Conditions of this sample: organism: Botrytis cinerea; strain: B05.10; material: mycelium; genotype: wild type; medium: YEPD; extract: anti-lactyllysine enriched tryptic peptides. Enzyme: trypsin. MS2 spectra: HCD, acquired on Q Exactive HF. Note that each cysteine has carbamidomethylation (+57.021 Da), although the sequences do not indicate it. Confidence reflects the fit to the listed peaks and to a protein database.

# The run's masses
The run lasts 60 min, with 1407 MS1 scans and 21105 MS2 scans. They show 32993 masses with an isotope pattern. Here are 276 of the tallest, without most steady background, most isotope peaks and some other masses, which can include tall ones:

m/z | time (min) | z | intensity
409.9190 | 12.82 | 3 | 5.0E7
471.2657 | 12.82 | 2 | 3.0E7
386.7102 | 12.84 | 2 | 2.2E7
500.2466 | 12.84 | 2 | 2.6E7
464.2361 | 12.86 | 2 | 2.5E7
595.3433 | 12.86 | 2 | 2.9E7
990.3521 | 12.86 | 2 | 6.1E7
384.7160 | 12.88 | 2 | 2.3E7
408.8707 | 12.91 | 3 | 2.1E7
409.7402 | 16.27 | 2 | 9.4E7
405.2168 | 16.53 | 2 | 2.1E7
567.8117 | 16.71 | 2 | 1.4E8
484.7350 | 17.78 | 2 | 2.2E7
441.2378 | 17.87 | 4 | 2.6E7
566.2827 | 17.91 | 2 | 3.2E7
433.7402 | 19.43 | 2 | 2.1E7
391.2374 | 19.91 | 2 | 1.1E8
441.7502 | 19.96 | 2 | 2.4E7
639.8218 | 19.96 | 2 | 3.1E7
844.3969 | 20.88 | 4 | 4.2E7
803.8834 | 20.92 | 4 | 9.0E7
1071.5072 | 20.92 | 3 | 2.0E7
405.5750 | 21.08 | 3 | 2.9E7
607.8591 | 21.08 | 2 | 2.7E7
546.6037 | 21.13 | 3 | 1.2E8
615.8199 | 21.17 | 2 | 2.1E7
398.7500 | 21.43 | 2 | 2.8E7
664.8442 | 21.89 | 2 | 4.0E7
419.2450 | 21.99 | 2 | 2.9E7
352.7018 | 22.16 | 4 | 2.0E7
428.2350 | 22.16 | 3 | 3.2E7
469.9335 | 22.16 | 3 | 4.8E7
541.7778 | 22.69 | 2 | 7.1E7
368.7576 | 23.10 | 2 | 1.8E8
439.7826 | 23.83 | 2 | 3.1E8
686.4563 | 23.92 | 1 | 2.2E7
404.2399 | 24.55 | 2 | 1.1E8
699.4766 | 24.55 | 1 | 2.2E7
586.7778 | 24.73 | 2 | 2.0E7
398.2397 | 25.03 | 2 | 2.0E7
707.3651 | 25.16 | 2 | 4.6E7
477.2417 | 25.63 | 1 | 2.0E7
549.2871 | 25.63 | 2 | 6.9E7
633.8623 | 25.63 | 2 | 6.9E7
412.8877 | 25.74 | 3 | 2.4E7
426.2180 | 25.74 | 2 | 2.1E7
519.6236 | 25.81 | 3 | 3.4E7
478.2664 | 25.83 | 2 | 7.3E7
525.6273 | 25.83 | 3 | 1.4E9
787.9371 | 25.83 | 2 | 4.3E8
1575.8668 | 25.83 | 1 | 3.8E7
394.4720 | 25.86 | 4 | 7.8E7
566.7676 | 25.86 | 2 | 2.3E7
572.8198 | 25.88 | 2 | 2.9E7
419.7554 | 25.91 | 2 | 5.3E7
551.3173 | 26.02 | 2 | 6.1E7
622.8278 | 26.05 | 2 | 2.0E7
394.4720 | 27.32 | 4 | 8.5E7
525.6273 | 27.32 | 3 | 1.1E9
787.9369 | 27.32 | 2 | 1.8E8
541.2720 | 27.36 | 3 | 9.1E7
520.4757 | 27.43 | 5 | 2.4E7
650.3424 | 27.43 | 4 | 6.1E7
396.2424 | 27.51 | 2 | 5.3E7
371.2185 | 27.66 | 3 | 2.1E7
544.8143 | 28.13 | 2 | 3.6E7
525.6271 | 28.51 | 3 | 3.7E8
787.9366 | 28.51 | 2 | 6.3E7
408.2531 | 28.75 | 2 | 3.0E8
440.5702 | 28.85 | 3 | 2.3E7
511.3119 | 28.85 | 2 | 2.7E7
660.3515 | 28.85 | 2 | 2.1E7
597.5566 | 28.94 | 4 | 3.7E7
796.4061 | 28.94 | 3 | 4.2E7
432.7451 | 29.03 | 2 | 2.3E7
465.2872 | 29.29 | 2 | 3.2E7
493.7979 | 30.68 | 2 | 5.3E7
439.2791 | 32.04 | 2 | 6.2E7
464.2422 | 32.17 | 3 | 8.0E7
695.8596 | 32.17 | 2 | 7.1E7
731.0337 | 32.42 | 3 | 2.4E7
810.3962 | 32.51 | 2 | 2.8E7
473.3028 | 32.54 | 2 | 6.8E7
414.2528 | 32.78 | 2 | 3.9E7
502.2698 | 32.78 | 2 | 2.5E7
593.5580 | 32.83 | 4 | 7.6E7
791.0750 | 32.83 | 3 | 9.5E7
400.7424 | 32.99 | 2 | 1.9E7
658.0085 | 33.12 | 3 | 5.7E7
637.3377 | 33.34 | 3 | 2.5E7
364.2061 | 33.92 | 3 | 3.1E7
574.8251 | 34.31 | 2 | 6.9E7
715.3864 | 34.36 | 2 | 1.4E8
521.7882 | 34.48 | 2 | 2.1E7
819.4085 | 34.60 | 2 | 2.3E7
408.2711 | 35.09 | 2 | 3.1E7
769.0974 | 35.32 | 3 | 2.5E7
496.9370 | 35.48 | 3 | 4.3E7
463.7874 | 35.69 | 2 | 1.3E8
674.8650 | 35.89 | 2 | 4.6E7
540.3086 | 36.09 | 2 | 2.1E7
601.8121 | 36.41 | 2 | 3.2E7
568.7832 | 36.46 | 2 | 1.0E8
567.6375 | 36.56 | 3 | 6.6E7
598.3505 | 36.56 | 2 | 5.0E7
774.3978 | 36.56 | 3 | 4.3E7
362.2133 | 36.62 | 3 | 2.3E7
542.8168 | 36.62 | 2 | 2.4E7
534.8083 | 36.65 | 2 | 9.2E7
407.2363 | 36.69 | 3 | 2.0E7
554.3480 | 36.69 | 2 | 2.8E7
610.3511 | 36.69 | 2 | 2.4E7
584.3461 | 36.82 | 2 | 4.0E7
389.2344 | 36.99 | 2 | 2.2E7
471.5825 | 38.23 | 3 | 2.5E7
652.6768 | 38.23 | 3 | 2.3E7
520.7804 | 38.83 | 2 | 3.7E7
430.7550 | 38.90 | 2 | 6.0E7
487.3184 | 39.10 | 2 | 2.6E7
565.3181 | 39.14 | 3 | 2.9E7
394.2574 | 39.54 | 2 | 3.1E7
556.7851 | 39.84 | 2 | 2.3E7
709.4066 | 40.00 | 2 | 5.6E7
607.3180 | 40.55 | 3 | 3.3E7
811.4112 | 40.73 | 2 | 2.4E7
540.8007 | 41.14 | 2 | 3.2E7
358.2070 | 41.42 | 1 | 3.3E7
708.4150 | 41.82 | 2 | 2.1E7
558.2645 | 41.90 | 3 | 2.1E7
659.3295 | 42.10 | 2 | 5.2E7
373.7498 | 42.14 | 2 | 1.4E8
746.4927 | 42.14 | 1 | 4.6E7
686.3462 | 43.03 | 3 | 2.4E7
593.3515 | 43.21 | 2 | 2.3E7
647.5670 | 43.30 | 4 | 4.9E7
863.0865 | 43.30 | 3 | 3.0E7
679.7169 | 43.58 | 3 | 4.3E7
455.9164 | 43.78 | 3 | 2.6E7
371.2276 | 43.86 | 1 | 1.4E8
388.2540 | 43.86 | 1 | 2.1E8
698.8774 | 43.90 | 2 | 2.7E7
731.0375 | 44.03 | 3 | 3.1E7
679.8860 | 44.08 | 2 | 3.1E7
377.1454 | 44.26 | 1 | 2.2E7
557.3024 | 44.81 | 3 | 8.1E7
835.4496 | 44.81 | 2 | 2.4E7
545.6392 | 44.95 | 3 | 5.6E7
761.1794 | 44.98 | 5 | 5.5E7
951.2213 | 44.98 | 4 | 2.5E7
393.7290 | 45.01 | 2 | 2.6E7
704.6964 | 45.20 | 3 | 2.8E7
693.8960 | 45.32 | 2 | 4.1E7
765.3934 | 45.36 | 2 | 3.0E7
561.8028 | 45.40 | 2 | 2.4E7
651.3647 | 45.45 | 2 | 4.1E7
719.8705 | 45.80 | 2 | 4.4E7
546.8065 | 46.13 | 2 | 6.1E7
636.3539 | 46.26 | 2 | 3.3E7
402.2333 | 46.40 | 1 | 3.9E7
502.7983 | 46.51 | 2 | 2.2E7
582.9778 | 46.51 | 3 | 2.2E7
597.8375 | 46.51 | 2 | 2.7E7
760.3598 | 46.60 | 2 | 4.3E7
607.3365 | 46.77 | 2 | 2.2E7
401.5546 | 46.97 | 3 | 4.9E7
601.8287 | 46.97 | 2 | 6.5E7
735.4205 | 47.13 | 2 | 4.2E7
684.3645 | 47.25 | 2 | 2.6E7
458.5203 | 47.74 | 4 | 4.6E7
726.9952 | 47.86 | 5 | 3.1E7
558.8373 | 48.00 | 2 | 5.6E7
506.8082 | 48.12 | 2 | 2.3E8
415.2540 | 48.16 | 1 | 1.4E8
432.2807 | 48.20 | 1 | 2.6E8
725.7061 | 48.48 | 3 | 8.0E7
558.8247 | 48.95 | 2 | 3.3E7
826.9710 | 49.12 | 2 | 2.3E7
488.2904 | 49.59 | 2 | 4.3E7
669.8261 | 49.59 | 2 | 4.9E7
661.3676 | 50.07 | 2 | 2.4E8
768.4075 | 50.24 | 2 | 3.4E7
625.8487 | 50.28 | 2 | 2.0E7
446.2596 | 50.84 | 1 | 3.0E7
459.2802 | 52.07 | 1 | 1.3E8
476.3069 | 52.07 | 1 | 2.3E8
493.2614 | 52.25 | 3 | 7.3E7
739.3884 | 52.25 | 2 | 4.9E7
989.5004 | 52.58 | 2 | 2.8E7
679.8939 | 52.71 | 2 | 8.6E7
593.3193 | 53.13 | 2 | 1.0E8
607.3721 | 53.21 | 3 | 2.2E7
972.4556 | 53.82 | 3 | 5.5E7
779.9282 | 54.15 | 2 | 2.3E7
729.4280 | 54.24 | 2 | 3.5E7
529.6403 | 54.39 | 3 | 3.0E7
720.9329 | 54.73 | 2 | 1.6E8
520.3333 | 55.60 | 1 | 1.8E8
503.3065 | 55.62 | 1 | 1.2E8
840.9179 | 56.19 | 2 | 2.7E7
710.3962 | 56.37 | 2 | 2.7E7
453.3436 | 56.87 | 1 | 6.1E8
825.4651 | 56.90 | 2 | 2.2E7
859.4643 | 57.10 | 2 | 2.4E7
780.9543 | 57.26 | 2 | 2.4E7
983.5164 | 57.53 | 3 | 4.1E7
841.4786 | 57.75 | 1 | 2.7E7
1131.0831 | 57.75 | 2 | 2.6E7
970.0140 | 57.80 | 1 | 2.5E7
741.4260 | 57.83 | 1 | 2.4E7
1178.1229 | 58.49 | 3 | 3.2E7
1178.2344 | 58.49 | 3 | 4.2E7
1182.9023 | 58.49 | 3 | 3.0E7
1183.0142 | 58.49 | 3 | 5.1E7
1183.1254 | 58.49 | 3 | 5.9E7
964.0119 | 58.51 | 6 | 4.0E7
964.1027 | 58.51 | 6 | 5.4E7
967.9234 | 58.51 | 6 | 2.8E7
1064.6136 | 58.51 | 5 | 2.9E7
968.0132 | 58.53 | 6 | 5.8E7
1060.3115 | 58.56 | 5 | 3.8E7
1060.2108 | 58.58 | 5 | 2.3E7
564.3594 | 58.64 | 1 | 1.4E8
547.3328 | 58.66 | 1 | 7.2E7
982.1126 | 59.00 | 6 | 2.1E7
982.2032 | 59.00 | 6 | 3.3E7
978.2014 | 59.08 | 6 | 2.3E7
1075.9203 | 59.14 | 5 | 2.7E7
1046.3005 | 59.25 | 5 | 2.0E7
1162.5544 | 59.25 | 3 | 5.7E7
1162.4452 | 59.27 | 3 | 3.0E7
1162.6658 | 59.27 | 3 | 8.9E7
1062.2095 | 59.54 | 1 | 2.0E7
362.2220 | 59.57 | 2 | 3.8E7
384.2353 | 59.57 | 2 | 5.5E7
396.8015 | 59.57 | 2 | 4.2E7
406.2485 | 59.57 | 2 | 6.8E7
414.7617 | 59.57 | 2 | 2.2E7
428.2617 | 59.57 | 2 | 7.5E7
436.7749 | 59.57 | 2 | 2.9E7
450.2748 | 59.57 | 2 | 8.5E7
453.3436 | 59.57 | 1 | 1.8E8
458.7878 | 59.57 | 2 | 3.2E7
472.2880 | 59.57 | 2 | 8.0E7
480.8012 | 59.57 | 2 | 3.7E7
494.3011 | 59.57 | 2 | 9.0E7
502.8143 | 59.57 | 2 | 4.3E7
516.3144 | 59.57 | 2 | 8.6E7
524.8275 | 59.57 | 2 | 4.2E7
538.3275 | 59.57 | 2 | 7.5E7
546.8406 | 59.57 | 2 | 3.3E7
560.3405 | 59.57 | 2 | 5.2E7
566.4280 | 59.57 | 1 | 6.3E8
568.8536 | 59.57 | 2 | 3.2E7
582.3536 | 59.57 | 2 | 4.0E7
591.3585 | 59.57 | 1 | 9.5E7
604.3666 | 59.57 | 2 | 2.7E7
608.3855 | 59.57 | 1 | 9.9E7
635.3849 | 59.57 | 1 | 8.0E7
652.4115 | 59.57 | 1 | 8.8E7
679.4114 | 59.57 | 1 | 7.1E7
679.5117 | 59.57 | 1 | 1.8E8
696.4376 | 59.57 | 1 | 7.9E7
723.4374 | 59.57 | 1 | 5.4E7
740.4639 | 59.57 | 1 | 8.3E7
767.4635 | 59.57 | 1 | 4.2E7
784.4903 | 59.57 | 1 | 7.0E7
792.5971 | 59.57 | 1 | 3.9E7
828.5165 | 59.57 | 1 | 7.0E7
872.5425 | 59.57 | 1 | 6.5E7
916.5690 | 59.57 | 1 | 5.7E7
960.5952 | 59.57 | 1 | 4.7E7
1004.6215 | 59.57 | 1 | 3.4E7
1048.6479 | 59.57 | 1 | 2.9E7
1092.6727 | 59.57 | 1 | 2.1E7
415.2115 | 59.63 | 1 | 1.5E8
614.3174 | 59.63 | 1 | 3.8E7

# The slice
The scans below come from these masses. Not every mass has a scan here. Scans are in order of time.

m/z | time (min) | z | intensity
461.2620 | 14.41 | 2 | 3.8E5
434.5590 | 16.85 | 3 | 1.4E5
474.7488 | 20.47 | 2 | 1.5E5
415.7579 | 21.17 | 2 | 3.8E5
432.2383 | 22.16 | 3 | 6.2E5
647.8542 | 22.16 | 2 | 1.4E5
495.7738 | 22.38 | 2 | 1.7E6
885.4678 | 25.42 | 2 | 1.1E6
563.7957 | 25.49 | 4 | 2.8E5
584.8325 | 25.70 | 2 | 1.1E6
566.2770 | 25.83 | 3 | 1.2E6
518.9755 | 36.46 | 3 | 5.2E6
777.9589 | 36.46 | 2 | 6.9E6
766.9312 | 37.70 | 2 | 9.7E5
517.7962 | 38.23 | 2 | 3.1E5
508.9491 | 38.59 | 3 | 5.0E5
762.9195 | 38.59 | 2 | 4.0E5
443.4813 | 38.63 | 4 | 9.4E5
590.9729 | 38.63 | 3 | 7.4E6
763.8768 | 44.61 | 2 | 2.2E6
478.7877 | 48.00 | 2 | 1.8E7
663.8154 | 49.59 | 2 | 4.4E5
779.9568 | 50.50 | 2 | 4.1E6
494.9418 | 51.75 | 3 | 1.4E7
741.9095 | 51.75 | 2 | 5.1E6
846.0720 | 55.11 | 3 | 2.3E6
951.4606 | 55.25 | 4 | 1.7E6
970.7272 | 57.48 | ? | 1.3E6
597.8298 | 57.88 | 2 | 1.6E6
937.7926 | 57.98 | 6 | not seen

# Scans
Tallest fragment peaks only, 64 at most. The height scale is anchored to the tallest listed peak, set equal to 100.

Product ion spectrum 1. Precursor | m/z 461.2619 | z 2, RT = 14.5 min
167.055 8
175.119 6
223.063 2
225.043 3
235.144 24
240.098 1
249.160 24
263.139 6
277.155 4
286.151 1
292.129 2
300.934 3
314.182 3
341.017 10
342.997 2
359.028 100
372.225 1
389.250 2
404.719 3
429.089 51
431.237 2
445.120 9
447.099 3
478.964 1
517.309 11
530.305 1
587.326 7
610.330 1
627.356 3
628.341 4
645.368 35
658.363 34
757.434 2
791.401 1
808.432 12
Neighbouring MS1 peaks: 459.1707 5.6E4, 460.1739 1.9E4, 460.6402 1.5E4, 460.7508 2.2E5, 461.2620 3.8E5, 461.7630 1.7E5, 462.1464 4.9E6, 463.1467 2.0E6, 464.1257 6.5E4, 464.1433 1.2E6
Potential peptides:
- LYQQTLR - probable
Peak annotations: {"175.119": "y_1+", "249.160": "a_2+", "277.155": "b_2+", "314.182": "y_5-H2O++", "372.225": "y_3-NH3+", "389.250": "y_3+", "404.719": "y_6++", "517.309": "y_4+", "627.356": "y_5-H2O+", "628.341": "y_5-NH3+", "645.368": "y_5+", "791.401": "y_6-NH3+", "808.432": "y_6+"}

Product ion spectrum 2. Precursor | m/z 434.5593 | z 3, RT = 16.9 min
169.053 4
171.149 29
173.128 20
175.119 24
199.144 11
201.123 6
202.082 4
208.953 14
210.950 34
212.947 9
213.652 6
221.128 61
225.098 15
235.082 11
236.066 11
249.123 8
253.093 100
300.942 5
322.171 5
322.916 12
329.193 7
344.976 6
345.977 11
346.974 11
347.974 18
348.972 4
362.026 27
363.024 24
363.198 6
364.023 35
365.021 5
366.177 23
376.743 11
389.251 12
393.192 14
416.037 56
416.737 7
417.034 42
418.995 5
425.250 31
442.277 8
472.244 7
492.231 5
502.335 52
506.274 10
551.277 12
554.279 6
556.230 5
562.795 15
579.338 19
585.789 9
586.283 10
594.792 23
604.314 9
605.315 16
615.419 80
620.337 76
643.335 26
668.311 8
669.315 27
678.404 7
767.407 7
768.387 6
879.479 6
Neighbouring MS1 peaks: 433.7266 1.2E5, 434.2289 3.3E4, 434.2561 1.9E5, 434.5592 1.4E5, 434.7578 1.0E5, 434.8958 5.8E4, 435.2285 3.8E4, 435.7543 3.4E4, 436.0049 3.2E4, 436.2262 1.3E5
Potential peptides:
- ISGTSNVHLAM(+15.99)R - likely
- LSGTSNVHLAM(+15.99)R - unlikely
Peak annotations (first sequence): {"173.128": "a_2+", "175.119": "y_1+", "201.123": "b_2+", "322.171": "y_5++", "329.193": "y_3-CH4SO+", "393.192": "y_3+", "442.277": "y_4-CH4SO+", "472.244": "y_8++", "506.274": "y_4+", "551.277": "y_10++", "562.795": "y_11-CH4SO++", "579.338": "y_5-CH4SO+", "585.789": "y_11-H2O++", "586.283": "y_11-NH3++", "594.792": "y_11++", "643.335": "y_5+", "678.404": "y_6-CH4SO+", "879.479": "y_8-CH4SO+"}

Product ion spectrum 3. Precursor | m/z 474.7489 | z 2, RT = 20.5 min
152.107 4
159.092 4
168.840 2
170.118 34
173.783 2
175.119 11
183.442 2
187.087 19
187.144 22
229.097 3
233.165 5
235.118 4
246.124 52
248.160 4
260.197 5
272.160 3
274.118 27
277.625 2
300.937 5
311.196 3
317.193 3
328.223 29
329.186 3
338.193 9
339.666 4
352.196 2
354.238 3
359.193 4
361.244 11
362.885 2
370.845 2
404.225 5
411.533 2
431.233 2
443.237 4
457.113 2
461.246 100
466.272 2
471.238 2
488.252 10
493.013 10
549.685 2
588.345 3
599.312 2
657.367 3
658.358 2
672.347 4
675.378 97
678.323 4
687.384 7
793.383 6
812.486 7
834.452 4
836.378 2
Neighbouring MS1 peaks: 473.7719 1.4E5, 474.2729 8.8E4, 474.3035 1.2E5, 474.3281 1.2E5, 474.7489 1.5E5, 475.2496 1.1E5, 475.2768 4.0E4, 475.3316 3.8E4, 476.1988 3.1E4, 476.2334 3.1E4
Potential peptides:
- SWK(+86.04)GSAAR - probable
Peak annotations: {"159.092": "imm W", "175.119": "y_1+", "246.124": "a_2+", "272.160": "internal K(+86.04)G", "274.118": "b_2+", "317.193": "y_3+", "329.186": "y_6-H2O++", "338.193": "y_6++", "359.193": "internal K(+86.04)GS", "404.225": "y_4+", "431.233": "y_7++", "443.237": "y_5-H2O+", "461.246": "y_5+", "488.252": "b_3+", "657.367": "y_6-H2O+", "658.358": "y_6-NH3+", "675.378": "y_6+"}

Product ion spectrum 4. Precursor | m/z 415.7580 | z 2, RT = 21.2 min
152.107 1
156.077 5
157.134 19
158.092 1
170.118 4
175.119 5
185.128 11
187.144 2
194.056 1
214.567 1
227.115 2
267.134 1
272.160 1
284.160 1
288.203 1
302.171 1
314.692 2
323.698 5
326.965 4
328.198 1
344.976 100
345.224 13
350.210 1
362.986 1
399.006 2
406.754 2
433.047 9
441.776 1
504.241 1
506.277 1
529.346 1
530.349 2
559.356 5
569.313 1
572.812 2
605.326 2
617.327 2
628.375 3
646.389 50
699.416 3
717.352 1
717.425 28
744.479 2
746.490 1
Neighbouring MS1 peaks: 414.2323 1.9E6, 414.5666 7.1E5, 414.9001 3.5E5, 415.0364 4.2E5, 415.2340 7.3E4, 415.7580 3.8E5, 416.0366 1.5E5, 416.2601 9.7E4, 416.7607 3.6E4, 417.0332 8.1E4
Potential peptides:
- LASK(+86.04)GLR - probable
Peak annotations: {"157.134": "a_2+", "158.092": "y_1-NH3+", "175.119": "y_1+", "185.128": "b_2+", "272.160": "b_3+", "284.160": "internal SK(+86.04)-H2O", "288.203": "y_2+", "302.171": "internal SK(+86.04)", "314.692": "y_5-H2O++", "323.698": "y_5++", "328.198": "y_3-NH3+", "345.224": "y_3+", "350.210": "y_6-H2O++", "406.754": "p-H2O++", "559.356": "y_4+", "628.375": "y_5-H2O+", "646.389": "y_5+", "699.416": "y_6-H2O+", "717.425": "y_6+"}

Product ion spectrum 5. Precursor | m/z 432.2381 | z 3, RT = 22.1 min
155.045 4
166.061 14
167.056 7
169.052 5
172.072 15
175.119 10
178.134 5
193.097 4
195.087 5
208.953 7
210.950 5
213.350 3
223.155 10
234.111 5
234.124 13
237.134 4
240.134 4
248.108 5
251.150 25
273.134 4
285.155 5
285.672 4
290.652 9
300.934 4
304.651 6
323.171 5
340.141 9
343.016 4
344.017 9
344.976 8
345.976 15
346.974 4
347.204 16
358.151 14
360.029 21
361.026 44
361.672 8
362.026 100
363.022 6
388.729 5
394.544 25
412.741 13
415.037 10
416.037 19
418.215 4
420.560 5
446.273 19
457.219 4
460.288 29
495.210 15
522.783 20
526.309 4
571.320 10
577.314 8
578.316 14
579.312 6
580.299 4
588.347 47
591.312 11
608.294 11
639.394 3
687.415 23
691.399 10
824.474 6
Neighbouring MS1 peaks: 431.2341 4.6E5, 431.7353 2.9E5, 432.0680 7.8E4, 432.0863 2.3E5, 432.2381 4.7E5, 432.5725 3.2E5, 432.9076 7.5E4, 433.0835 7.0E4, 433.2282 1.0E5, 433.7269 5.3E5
Potential peptides:
- LHGYHVQITAR - confident
Peak annotations: {"175.119": "y_1+", "223.155": "a_2+", "251.150": "b_2+", "285.672": "y_5-H2O++", "304.651": "b_5++", "347.204": "y_3+", "358.151": "internal HGY", "394.544": "y_10+++", "412.741": "y_7++", "418.215": "b_7++", "457.219": "internal GYHV", "460.288": "y_4+", "495.210": "internal HGYH", "522.783": "y_9++", "571.320": "y_5-NH3+", "580.299": "a_5+", "588.347": "y_5+", "591.312": "y_10++", "608.294": "b_5+", "687.415": "y_6+", "824.474": "y_7+"}

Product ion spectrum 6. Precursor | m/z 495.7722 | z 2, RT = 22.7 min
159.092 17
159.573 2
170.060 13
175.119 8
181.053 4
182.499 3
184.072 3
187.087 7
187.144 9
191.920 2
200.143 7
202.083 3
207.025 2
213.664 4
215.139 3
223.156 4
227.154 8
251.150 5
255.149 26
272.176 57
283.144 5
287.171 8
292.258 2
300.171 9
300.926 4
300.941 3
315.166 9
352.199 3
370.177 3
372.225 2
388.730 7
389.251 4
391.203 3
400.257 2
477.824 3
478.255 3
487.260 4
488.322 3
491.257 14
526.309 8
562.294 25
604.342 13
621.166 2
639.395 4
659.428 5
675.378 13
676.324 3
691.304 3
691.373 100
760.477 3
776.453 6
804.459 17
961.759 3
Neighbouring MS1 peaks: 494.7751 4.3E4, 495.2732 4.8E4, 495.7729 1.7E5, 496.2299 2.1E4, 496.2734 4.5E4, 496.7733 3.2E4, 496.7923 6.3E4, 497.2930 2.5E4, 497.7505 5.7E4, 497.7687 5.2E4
Potential peptides:
- WISSQK(+86.04)R - possible
- WLSSQK(+86.04)R - possible
Peak annotations (first sequence): {"159.092": "imm W", "175.119": "y_1+", "272.176": "a_2+", "300.171": "b_2+", "372.225": "y_2-NH3+", "389.251": "y_2+", "487.260": "p-NH3++", "604.342": "y_4+", "691.373": "y_5+", "804.459": "y_6+"}

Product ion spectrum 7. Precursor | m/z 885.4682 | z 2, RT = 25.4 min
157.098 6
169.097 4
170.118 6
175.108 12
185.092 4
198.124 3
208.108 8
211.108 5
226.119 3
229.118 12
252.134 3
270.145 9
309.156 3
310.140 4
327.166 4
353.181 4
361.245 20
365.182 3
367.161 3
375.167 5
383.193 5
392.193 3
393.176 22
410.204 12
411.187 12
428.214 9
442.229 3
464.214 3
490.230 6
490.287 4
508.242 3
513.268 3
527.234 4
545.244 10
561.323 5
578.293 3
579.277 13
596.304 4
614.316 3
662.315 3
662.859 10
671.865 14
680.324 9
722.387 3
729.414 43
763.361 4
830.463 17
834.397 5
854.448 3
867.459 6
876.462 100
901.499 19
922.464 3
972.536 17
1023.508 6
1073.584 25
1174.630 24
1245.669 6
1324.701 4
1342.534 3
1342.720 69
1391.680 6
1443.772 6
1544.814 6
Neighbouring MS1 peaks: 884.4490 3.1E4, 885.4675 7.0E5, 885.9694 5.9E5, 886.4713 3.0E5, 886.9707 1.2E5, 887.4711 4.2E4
Potential peptides:
- QPTTPATTAATPAAEK(+86.04)K - probable
Peak annotations: {"169.097": "internal PA", "198.124": "a_2+", "208.108": "b_2-H2O+", "226.119": "b_2+", "252.134": "internal TPA-H2O", "270.145": "internal TPA", "309.156": "b_3-H2O+", "310.140": "b_3-NH3+", "327.166": "b_3+", "361.245": "y_2+", "410.204": "b_4-H2O+", "411.187": "b_4-NH3+", "428.214": "b_4+", "442.229": "internal PATTA", "490.287": "y_3+", "508.242": "b_5-NH3+", "513.268": "internal PATTAA", "561.323": "y_4+", "578.293": "b_6-H2O+", "579.277": "b_6-NH3+", "596.304": "b_6+", "662.859": "y_13-H2O++", "671.865": "y_13++", "680.324": "b_7-NH3+", "722.387": "y_14++", "729.414": "y_6+", "830.463": "y_7+", "876.462": "p-H2O++", "901.499": "y_8+", "922.464": "b_10-H2O+", "972.536": "y_9+", "1023.508": "b_11-H2O+", "1073.584": "y_10+", "1174.630": "y_11+", "1245.669": "y_12+", "1324.701": "y_13-H2O+", "1342.720": "y_13+", "1391.680": "b_15-H2O+", "1443.772": "y_14+", "1544.814": "y_15+"}

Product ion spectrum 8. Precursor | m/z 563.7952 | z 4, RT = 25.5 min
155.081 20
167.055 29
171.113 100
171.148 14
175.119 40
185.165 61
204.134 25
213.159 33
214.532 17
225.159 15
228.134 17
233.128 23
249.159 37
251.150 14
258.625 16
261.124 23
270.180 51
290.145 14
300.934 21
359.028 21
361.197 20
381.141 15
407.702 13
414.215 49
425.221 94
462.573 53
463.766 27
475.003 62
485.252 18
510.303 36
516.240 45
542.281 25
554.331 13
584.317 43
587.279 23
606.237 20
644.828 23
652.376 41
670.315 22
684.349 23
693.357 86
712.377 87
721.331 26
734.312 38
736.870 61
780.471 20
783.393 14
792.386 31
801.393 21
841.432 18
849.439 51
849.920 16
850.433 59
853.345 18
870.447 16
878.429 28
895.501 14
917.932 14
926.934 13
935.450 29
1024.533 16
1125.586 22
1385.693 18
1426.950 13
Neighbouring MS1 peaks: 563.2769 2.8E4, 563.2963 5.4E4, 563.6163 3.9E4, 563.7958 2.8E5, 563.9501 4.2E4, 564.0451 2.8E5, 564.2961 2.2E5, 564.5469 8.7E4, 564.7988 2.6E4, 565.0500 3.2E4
Potential peptides:
- AVVINGPESPYTEDKPK(+86.04)HGK - probable
Peak annotations: {"155.081": "internal GP", "171.113": "b_2+", "185.165": "internal VI-CO", "204.134": "y_2+", "213.159": "internal VI", "228.134": "internal IN", "233.128": "internal PY-CO", "261.124": "internal PY", "270.180": "b_3+", "462.573": "y_11+++", "554.331": "b_6+", "606.237": "internal PYTED", "644.828": "y_10++", "652.376": "y_5+", "684.349": "y_11-H2O++", "693.357": "y_11++", "736.870": "y_12++", "780.471": "y_6+", "792.386": "b_15-NH3++", "801.393": "y_13++", "849.920": "y_14++", "850.433": "b_9-NH3+", "878.429": "y_15++", "895.501": "y_7+", "926.934": "y_16-NH3++", "935.450": "y_16++", "1024.533": "y_8+", "1125.586": "y_9+", "1385.693": "y_11+"}

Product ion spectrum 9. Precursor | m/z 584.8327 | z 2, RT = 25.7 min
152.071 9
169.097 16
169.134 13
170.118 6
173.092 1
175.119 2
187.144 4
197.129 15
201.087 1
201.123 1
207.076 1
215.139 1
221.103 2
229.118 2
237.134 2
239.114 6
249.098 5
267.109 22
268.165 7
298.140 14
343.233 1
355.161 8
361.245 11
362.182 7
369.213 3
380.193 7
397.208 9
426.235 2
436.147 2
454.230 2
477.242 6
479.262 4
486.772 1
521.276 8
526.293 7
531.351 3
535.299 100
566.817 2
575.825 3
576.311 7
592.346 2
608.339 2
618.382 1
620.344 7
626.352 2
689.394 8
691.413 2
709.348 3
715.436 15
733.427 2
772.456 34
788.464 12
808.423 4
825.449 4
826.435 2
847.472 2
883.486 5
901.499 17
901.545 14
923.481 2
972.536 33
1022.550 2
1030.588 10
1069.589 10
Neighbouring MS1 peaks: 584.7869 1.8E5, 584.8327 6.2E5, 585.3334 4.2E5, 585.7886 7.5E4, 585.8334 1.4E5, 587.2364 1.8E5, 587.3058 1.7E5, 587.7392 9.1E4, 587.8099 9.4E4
Potential peptides:
- VPAEGPSGLK(+86.04)K - likely
- VPAEGPSGLKK(+86.04) - unlikely
Peak annotations (first sequence): {"169.097": "internal PA", "169.134": "a_2+", "173.092": "internal AE-CO", "197.129": "b_2+", "201.087": "internal AE", "268.165": "b_3+", "298.140": "internal PAE", "343.233": "y_2-H2O+", "355.161": "internal PAEG", "361.245": "y_2+", "369.213": "a_4+", "397.208": "b_4+", "426.235": "a_5+", "454.230": "b_5+", "486.772": "y_9++", "526.293": "y_10-H2O++", "531.351": "y_4+", "535.299": "y_10++", "575.825": "p-H2O++", "618.382": "y_5+", "715.436": "y_6+", "772.456": "y_7+", "808.423": "b_9+", "883.486": "y_8-H2O+", "901.499": "y_8+", "972.536": "y_9+", "1022.550": "b_10+", "1069.589": "y_10+"}

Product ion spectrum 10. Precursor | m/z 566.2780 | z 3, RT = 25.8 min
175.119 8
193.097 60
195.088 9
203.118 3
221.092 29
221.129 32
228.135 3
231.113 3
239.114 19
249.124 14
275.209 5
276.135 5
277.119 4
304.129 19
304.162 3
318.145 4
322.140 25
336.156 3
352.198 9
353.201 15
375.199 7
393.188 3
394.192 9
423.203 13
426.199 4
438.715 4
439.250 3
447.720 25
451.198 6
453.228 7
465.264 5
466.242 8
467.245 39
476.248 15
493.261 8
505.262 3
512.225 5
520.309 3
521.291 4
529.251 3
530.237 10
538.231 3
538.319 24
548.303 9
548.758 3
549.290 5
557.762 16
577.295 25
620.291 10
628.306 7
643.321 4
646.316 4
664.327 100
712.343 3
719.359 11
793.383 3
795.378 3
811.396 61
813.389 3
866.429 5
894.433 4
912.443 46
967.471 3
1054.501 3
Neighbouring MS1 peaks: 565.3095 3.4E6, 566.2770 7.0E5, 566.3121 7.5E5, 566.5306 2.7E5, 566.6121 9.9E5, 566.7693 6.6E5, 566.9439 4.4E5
Potential peptides:
- GHYTAISTFVDDDKK - confident
Peak annotations: {"195.088": "b_2+", "275.209": "y_2+", "505.262": "y_4+", "512.225": "b_5-H2O+", "530.237": "b_5+", "620.291": "y_5+", "643.321": "b_6+", "712.343": "b_7-H2O+", "719.359": "y_6+", "811.396": "y_14-H2O++", "813.389": "b_8-H2O+", "866.429": "y_7+", "967.471": "y_8+", "1054.501": "y_9+"}

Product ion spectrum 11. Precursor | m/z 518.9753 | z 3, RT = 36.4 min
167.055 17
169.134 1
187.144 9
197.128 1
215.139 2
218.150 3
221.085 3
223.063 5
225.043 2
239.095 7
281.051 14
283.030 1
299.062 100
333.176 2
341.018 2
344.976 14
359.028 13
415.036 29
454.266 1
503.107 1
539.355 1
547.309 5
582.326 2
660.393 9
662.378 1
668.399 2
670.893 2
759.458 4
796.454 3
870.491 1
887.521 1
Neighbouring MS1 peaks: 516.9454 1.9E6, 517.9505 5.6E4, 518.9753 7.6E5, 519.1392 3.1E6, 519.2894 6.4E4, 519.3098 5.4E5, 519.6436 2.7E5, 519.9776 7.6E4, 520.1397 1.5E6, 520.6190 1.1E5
Potential peptides:
- TLKPVEQVLK(+86.04)DAK - probable
Peak annotations: {"187.144": "a_2+", "197.128": "b_2-H2O+", "215.139": "b_2+", "218.150": "y_2+", "333.176": "y_3+", "539.355": "b_5+", "547.309": "y_4+", "660.393": "y_5+", "662.378": "y_11-NH3++", "668.399": "b_6+", "670.893": "y_11++", "759.458": "y_6+", "796.454": "b_7+", "870.491": "y_7-NH3+", "887.521": "y_7+"}

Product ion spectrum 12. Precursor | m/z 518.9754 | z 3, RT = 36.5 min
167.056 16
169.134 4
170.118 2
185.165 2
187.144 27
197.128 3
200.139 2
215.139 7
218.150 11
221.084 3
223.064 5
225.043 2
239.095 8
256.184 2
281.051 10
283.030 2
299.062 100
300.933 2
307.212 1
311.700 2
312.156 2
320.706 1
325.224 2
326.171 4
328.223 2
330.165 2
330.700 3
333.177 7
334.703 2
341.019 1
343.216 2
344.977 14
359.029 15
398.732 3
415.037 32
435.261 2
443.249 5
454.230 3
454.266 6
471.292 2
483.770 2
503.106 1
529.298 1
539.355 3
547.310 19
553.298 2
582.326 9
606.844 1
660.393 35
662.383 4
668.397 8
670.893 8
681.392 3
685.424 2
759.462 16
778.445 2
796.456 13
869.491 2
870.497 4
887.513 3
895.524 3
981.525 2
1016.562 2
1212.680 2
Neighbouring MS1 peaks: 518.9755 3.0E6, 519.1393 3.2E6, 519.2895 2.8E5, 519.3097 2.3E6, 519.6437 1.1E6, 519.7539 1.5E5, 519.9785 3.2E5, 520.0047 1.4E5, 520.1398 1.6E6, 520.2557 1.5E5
The same precursor as scan 11 and at about the same time. The peaks in common include scan 11's b_7+, y_2+, y_3+, y_4+, y_5+, y_6+, y_7+ and y_11++.
Potential peptides:
- TLKPVEQVLK(+86.04)DAK - probable
Peak annotations: {"187.144": "a_2+", "197.128": "b_2-H2O+", "200.139": "y_2-H2O+", "215.139": "b_2+", "218.150": "y_2+", "325.224": "b_3-H2O+", "326.171": "internal PVE", "328.223": "internal LK(+86.04)", "330.165": "internal K(+86.04)D", "330.700": "y_5++", "333.177": "y_3+", "334.703": "b_6++", "398.732": "b_7++", "435.261": "y_7-H2O++", "443.249": "internal LK(+86.04)D", "454.230": "internal PVEQ", "454.266": "internal KPVE", "529.298": "y_4-H2O+", "539.355": "b_5+", "547.310": "y_4+", "553.298": "internal PVEQV", "606.844": "y_10++", "660.393": "y_5+", "662.383": "y_11-NH3++", "668.397": "b_6+", "670.893": "y_11++", "759.462": "y_6+", "778.445": "b_7-H2O+", "796.456": "b_7+", "870.497": "y_7-NH3+", "887.513": "y_7+", "895.524": "b_8+", "1016.562": "y_8+", "1212.680": "y_10+"}

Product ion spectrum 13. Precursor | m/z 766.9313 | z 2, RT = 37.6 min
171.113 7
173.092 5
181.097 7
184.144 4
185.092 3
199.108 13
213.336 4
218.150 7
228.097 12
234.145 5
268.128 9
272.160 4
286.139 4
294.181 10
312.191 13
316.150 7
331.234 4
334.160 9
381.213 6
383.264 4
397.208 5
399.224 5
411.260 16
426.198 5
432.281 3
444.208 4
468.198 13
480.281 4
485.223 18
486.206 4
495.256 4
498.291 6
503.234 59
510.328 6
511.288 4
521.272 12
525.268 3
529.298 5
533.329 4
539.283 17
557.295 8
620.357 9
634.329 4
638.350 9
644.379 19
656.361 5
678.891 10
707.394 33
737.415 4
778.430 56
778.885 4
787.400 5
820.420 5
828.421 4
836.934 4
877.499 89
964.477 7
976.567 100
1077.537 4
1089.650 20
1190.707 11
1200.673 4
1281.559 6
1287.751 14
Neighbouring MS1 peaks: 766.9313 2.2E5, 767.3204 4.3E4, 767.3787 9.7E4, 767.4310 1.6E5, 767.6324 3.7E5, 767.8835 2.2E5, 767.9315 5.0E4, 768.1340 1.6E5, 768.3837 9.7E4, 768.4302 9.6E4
Potential peptides:
- GTSPTIVVASSTTLAK - confident
Peak annotations: {"171.113": "internal VA", "181.097": "internal PT-H2O", "185.092": "internal SP", "199.108": "internal PT", "218.150": "y_2+", "228.097": "b_3-H2O+", "268.128": "internal TSP-H2O", "286.139": "internal TSP", "294.181": "internal PTI-H2O", "312.191": "internal PTI", "331.234": "y_3+", "383.264": "internal IVVA", "399.224": "internal SPTI", "411.260": "internal PTIV", "426.198": "b_5-H2O+", "432.281": "y_4+", "444.208": "b_5+", "510.328": "internal PTIVV", "529.298": "a_6+", "533.329": "y_5+", "539.283": "b_6-H2O+", "557.295": "b_6+", "620.357": "y_6+", "638.350": "b_7-H2O+", "644.379": "y_13++", "656.361": "b_7+", "678.891": "y_14-H2O++", "707.394": "y_7+", "737.415": "b_8-H2O+", "778.430": "y_8+", "877.499": "y_9+", "976.567": "y_10+", "1089.650": "y_11+", "1190.707": "y_12+", "1287.751": "y_13+"}

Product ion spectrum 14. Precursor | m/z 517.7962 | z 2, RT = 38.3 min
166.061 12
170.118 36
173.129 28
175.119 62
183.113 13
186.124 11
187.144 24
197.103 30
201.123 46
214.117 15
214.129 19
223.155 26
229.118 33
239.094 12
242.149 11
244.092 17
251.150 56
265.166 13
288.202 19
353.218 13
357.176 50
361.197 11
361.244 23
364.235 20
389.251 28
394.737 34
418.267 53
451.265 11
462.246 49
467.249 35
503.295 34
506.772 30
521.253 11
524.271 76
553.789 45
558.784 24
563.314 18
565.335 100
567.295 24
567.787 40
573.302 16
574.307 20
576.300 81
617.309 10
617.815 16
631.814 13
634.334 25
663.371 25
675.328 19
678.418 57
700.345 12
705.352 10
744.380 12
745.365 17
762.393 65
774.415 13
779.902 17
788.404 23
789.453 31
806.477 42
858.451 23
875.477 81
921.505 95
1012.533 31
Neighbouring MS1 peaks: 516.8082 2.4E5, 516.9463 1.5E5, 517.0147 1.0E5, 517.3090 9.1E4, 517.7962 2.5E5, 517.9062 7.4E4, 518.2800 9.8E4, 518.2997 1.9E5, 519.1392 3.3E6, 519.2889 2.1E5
Potential peptides:
- IDQLFGK(+86.04)K - probable
Peak annotations: {"201.123": "a_2+", "229.118": "b_2+", "357.176": "b_3+", "361.244": "y_2+", "418.267": "y_3+", "565.335": "y_4+", "678.418": "y_5+", "789.453": "y_6-NH3+", "806.477": "y_6+", "921.505": "y_7+"}

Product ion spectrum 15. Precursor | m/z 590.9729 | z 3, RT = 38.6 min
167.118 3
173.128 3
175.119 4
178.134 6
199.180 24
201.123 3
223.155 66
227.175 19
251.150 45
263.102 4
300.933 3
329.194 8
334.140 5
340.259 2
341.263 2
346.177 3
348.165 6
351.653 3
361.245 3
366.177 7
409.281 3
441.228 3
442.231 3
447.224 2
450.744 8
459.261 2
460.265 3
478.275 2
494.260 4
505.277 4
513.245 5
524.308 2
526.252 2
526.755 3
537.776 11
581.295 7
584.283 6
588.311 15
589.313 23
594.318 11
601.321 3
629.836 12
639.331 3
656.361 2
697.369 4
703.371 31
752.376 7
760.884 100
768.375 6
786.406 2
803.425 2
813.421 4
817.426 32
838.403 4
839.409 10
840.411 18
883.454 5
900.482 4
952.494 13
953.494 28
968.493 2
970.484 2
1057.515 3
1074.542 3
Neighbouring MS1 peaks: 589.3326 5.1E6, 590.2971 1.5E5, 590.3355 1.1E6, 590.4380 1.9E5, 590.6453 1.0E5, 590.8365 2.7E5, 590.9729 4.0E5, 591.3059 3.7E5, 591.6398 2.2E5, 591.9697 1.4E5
Potential peptides:
- HIDFALSSPFGGGRPGR - confident
Peak annotations: {"173.128": "internal LS-CO", "175.119": "y_1+", "201.123": "internal LS", "223.155": "a_2+", "251.150": "b_2+", "263.102": "internal DF", "329.194": "y_3+", "334.140": "internal DFA", "348.165": "b_3-H2O+", "366.177": "b_3+", "442.231": "y_9-NH3++", "447.224": "internal IDFA", "450.744": "y_9++", "494.260": "y_10++", "513.245": "b_4+", "537.776": "y_11++", "584.283": "b_5+", "594.318": "y_12++", "629.836": "y_13++", "639.331": "y_7-NH3+", "656.361": "y_7+", "697.369": "b_6+", "703.371": "y_14++", "752.376": "y_15-NH3++", "760.884": "y_15++", "786.406": "y_8-NH3+", "803.425": "y_8+", "817.426": "y_16++", "883.454": "y_9-NH3+", "900.482": "y_9+", "968.493": "b_9+", "970.484": "y_10-NH3+", "1057.515": "y_11-NH3+", "1074.542": "y_11+"}

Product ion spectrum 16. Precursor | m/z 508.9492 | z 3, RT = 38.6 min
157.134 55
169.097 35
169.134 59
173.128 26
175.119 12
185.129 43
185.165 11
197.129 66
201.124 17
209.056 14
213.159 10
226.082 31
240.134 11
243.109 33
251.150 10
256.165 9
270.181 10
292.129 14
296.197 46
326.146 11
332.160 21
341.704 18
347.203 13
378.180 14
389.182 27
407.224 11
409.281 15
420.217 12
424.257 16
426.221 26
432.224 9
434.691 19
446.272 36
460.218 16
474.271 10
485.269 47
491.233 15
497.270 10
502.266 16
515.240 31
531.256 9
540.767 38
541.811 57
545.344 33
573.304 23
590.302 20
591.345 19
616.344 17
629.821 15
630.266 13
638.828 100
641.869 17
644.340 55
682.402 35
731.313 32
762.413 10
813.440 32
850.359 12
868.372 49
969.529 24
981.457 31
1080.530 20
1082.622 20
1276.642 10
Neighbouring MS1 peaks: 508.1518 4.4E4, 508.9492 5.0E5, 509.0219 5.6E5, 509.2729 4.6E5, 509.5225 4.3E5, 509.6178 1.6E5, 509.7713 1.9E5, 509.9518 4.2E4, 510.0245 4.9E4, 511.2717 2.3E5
Potential peptides:
- NQTVLGVMHVVATR - confident
Peak annotations: {"175.119": "y_1+", "226.082": "b_2-NH3+", "243.109": "b_2+", "270.181": "internal VLG", "326.146": "b_3-H2O+", "341.704": "y_6++", "347.203": "y_3+", "407.224": "y_7++", "446.272": "y_4+", "485.269": "y_9++", "541.811": "y_10++", "545.344": "y_5+", "591.345": "y_11++", "641.869": "y_12++", "682.402": "y_6+", "813.440": "y_7+", "969.529": "y_9+", "1082.622": "y_10+"}
Further peaks fit a co-eluting peptide: ALAPAYGIPVVLHTDHCAK/4 at m/z 509.02, with b_2+ 185.129, b_3+ 256.165, y_3+ 378.180, b_5+ 424.257, y_4+ 515.240, y_5+ 630.266, b_7+ 644.340, y_6+ 731.313, y_7+ 868.372, y_8+ 981.457, y_9+ 1080.530, y_11+ 1276.642

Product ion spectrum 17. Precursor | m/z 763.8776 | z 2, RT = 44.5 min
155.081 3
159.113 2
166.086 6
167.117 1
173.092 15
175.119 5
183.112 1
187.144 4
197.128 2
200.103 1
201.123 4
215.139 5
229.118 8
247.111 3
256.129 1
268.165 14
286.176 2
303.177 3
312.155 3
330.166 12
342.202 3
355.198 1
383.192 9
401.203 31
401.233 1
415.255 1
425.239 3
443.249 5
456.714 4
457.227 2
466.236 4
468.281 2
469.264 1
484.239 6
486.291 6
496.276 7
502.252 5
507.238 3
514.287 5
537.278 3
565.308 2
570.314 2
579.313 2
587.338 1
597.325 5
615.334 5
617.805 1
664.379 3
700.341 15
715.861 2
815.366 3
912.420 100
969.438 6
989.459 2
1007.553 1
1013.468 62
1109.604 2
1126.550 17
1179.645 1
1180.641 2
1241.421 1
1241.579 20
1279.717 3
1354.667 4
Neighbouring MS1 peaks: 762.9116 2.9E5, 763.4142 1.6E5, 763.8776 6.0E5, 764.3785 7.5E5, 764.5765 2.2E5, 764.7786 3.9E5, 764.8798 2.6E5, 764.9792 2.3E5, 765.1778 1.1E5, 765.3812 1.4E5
Potential peptides:
- ATLDITPDYAYGAR - confident
Peak annotations: {"155.081": "b_2-H2O+", "173.092": "b_2+", "175.119": "y_1+", "187.144": "internal TL-CO", "197.128": "internal TL-H2O", "201.123": "internal LD-CO", "215.139": "internal TL", "229.118": "internal LD", "268.165": "b_3-H2O+", "286.176": "b_3+", "303.177": "y_3+", "312.155": "internal TLD-H2O", "330.166": "internal TLD", "342.202": "internal LDI", "383.192": "b_4-H2O+", "401.203": "b_4+", "443.249": "internal TLDI", "456.714": "y_8++", "466.236": "y_4+", "486.291": "a_5+", "496.276": "b_5-H2O+", "507.238": "y_9++", "514.287": "b_5+", "537.278": "y_5+", "587.338": "a_6+", "597.325": "b_6-H2O+", "615.334": "b_6+", "700.341": "y_6+", "815.366": "y_7+", "912.420": "y_8+", "1013.468": "y_9+", "1126.550": "y_10+", "1241.579": "y_11+", "1354.667": "y_12+"}

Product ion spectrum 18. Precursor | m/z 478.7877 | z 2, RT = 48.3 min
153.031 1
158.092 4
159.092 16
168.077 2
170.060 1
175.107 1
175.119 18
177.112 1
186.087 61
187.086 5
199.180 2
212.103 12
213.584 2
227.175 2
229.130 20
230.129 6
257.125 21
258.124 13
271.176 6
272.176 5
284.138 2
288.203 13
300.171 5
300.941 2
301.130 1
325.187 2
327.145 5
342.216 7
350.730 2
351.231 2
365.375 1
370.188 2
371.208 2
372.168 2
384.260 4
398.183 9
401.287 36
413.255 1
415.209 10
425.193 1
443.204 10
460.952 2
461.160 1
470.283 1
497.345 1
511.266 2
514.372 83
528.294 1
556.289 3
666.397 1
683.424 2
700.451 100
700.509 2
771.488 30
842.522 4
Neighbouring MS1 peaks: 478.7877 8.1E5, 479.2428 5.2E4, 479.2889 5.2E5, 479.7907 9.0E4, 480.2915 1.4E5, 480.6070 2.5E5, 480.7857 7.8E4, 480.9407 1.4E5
Potential peptides:
- GGAAWIILR - confident
Peak annotations: {"158.092": "a_3+", "159.092": "imm W", "168.077": "b_3-H2O+", "175.119": "y_1+", "186.087": "b_3+", "199.180": "internal II-CO", "227.175": "internal II", "229.130": "a_4+", "230.129": "internal AW-CO", "257.125": "b_4+", "258.124": "internal AW", "271.176": "y_2-NH3+", "272.176": "internal WI-CO", "288.203": "y_2+", "300.171": "internal WI", "342.216": "y_5-NH3++", "350.730": "y_5++", "371.208": "internal AWI", "384.260": "y_3-NH3+", "401.287": "y_3+", "413.255": "y_7-NH3++", "415.209": "a_5+", "425.193": "b_5-H2O+", "443.204": "b_5+", "497.345": "y_4-NH3+", "514.372": "y_4+", "528.294": "a_6+", "556.289": "b_6+", "683.424": "y_5-NH3+", "700.451": "y_5+", "771.488": "y_6+", "842.522": "y_7+"}

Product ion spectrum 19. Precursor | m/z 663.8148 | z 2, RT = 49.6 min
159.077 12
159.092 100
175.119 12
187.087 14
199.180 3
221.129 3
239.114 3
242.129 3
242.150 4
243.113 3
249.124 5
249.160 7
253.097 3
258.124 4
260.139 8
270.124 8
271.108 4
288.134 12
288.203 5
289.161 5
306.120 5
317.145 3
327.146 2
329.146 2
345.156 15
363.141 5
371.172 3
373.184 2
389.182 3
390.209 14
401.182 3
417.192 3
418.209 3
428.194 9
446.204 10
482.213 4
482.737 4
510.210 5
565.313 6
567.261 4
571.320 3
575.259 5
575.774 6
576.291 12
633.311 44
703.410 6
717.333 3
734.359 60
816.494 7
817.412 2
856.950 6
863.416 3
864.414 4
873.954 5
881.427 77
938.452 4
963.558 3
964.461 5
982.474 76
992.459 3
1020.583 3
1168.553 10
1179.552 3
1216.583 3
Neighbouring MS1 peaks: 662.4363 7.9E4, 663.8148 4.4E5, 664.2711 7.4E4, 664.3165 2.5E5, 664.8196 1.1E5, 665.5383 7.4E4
Potential peptides:
- SAWTFTGWTNR - confident
Peak annotations: {"159.077": "b_2+", "159.092": "imm W", "175.119": "y_1+", "221.129": "internal TF-CO", "249.124": "internal TF", "258.124": "internal AW", "260.139": "internal WT-CO", "270.124": "internal WT-H2O", "288.134": "internal WT", "289.161": "y_2+", "327.146": "b_3-H2O+", "345.156": "b_3+", "373.184": "y_3-NH3+", "390.209": "y_3+", "418.209": "a_4+", "428.194": "b_4-H2O+", "446.204": "b_4+", "482.737": "y_8-H2O++", "575.259": "b_5-H2O+", "575.774": "y_9-H2O++", "576.291": "y_4+", "633.311": "y_5+", "717.333": "y_6-NH3+", "734.359": "y_6+", "863.416": "y_7-H2O+", "881.427": "y_7+", "964.461": "y_8-H2O+", "982.474": "y_8+", "1168.553": "y_9+"}

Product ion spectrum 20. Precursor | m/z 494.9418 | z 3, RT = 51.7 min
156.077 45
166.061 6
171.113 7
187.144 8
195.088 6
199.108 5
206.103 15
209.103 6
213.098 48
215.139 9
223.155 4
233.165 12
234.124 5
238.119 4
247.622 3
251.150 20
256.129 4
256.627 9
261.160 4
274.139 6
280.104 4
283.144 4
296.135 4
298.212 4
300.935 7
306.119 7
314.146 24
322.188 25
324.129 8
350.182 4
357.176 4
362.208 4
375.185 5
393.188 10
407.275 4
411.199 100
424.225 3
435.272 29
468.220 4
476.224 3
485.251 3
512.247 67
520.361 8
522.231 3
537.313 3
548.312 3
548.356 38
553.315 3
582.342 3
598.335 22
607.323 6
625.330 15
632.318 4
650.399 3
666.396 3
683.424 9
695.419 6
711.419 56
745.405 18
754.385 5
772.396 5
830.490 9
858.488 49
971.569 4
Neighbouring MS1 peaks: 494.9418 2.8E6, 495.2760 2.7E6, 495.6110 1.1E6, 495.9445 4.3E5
Potential peptides:
- IHALLYFITPTGH - confident
Peak annotations: {"156.077": "y_1+", "171.113": "internal TP-CO", "187.144": "internal IT-CO", "195.088": "y_2-H2O+", "199.108": "internal TP", "206.103": "y_4++", "209.103": "internal HA", "213.098": "y_2+", "215.139": "internal IT", "223.155": "a_2+", "233.165": "internal FI-CO", "238.119": "internal PTG-H2O", "247.622": "y_5-H2O++", "251.150": "b_2+", "256.129": "internal PTG", "256.627": "y_5++", "261.160": "internal FI", "296.135": "y_3-H2O+", "298.212": "internal ALL", "314.146": "y_3+", "322.188": "b_3+", "357.176": "internal TPTG", "362.208": "internal FIT", "393.188": "y_4-H2O+", "407.275": "a_4+", "411.199": "y_4+", "424.225": "internal LYF", "435.272": "b_4+", "512.247": "y_5+", "520.361": "a_5+", "548.356": "b_5+", "607.323": "y_6-H2O+", "625.330": "y_6+", "683.424": "a_6+", "711.419": "b_6+", "754.385": "y_7-H2O+", "772.396": "y_7+", "830.490": "a_7+", "858.488": "b_7+", "971.569": "b_8+"}

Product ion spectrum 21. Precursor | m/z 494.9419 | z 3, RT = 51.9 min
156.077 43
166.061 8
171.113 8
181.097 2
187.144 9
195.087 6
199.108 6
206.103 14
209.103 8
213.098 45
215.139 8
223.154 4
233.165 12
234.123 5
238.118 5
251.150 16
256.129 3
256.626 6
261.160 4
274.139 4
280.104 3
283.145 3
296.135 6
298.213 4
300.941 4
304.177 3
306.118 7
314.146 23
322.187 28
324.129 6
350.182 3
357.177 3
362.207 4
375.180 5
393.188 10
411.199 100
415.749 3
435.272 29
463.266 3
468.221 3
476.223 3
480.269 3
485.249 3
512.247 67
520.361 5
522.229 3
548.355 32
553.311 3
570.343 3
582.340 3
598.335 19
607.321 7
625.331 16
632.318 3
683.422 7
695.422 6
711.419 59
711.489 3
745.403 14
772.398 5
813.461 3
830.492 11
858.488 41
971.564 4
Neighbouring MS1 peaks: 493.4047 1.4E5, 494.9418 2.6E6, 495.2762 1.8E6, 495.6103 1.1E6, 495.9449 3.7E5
The same precursor as scan 20 and at about the same time. Recurring here: that scan's y_2+, y_3+, y_4+, y_4++, y_5+, y_5++, y_6+ and y_7+.
Potential peptides:
- IHALLYFITPTGH - confident
Peak annotations: {"156.077": "y_1+", "171.113": "internal TP-CO", "181.097": "internal TP-H2O", "187.144": "internal IT-CO", "195.087": "y_2-H2O+", "199.108": "internal TP", "206.103": "y_4++", "209.103": "internal HA", "213.098": "y_2+", "215.139": "internal IT", "223.154": "a_2+", "233.165": "internal FI-CO", "238.118": "internal PTG-H2O", "251.150": "b_2+", "256.129": "internal PTG", "256.626": "y_5++", "261.160": "internal FI", "296.135": "y_3-H2O+", "298.213": "internal ALL", "304.177": "b_3-H2O+", "314.146": "y_3+", "322.187": "b_3+", "357.177": "internal TPTG", "362.207": "internal FIT", "393.188": "y_4-H2O+", "411.199": "y_4+", "435.272": "b_4+", "512.247": "y_5+", "520.361": "a_5+", "548.355": "b_5+", "607.321": "y_6-H2O+", "625.331": "y_6+", "683.422": "a_6+", "711.419": "b_6+", "772.398": "y_7+", "830.492": "a_7+", "858.488": "b_7+", "971.564": "b_8+"}

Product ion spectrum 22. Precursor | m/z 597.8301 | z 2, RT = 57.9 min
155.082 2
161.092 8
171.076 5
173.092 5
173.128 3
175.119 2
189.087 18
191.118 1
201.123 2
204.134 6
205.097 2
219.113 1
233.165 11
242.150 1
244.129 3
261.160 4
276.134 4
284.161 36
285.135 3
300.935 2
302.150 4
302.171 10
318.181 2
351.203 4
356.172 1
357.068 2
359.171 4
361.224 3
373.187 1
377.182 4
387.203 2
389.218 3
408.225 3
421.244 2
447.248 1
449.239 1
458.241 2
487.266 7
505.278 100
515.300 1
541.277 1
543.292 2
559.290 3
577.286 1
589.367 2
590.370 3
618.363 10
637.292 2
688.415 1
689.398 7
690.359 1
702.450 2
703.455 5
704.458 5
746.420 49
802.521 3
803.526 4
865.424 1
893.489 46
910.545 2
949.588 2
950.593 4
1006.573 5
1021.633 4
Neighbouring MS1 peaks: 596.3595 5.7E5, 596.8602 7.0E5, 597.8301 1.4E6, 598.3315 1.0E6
Potential peptides:
- TSIFGAIPGFGK - confident
Peak annotations: {"155.082": "internal PG", "161.092": "a_2+", "171.076": "b_2-H2O+", "173.128": "internal SI-CO", "189.087": "b_2+", "201.123": "internal SI", "204.134": "y_2+", "205.097": "internal FG", "233.165": "internal IF-CO", "242.150": "internal GAI", "261.160": "internal IF", "276.134": "internal FGA", "284.161": "b_3-H2O+", "302.150": "internal PGF", "302.171": "b_3+", "318.181": "internal IFG", "351.203": "y_3+", "359.171": "internal PGFG", "389.218": "internal IFGA", "408.225": "y_4+", "421.244": "a_4+", "447.248": "y_9++", "449.239": "b_4+", "505.278": "y_5+", "559.290": "b_6-H2O+", "618.363": "y_6+", "689.398": "y_7+", "746.420": "y_8+", "893.489": "y_9+", "1006.573": "y_10+"}

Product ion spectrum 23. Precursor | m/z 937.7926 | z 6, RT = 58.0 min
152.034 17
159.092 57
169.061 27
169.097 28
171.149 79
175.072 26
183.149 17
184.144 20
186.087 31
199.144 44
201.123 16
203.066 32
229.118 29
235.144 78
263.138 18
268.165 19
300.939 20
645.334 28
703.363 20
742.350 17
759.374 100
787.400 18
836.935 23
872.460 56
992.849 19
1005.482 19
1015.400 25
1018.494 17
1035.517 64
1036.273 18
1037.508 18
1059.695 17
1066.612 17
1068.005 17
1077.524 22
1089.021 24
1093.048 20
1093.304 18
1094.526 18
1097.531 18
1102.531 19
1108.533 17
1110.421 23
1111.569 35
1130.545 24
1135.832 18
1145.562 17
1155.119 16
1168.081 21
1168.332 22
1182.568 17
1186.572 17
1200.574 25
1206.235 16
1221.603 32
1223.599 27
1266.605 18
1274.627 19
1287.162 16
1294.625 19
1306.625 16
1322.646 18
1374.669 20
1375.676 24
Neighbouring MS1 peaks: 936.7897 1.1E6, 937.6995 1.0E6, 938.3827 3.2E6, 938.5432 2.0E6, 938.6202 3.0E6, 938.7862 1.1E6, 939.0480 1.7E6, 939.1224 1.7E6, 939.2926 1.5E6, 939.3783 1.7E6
Potential peptides: unidentified

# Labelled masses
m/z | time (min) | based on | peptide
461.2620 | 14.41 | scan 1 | LYQQTLR
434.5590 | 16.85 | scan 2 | ISGTSNVHLAM(+15.99)R (I or L uncertain)
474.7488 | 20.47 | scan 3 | SWK(+86.04)GSAAR
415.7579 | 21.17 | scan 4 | LASK(+86.04)GLR
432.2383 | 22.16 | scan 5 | LHGYHVQITAR
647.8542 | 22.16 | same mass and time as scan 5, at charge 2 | LHGYHVQITAR
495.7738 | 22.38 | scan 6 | WISSQK(+86.04)R (I or L uncertain)
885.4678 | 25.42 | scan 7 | QPTTPATTAATPAAEK(+86.04)K
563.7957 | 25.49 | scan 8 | AVVINGPESPYTEDKPK(+86.04)HGK
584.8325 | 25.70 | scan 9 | VPAEGPSGLK(+86.04)K (site uncertain)
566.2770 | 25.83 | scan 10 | GHYTAISTFVDDDKK
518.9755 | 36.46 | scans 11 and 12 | TLKPVEQVLK(+86.04)DAK
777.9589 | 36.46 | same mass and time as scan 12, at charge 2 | TLKPVEQVLK(+86.04)DAK
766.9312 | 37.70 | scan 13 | GTSPTIVVASSTTLAK
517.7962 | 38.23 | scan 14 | IDQLFGK(+86.04)K
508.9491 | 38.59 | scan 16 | NQTVLGVMHVVATR
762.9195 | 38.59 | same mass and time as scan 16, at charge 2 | NQTVLGVMHVVATR
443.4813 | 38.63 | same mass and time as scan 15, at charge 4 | HIDFALSSPFGGGRPGR
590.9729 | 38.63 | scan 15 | HIDFALSSPFGGGRPGR
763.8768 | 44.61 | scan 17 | ATLDITPDYAYGAR
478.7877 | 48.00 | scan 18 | GGAAWIILR
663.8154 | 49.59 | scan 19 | SAWTFTGWTNR
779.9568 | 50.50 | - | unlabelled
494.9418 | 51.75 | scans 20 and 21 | IHALLYFITPTGH
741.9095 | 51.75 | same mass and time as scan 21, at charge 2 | IHALLYFITPTGH
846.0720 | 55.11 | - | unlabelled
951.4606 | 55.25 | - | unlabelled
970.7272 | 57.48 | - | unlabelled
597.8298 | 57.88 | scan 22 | TSIFGAIPGFGK
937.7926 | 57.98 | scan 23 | unlabelled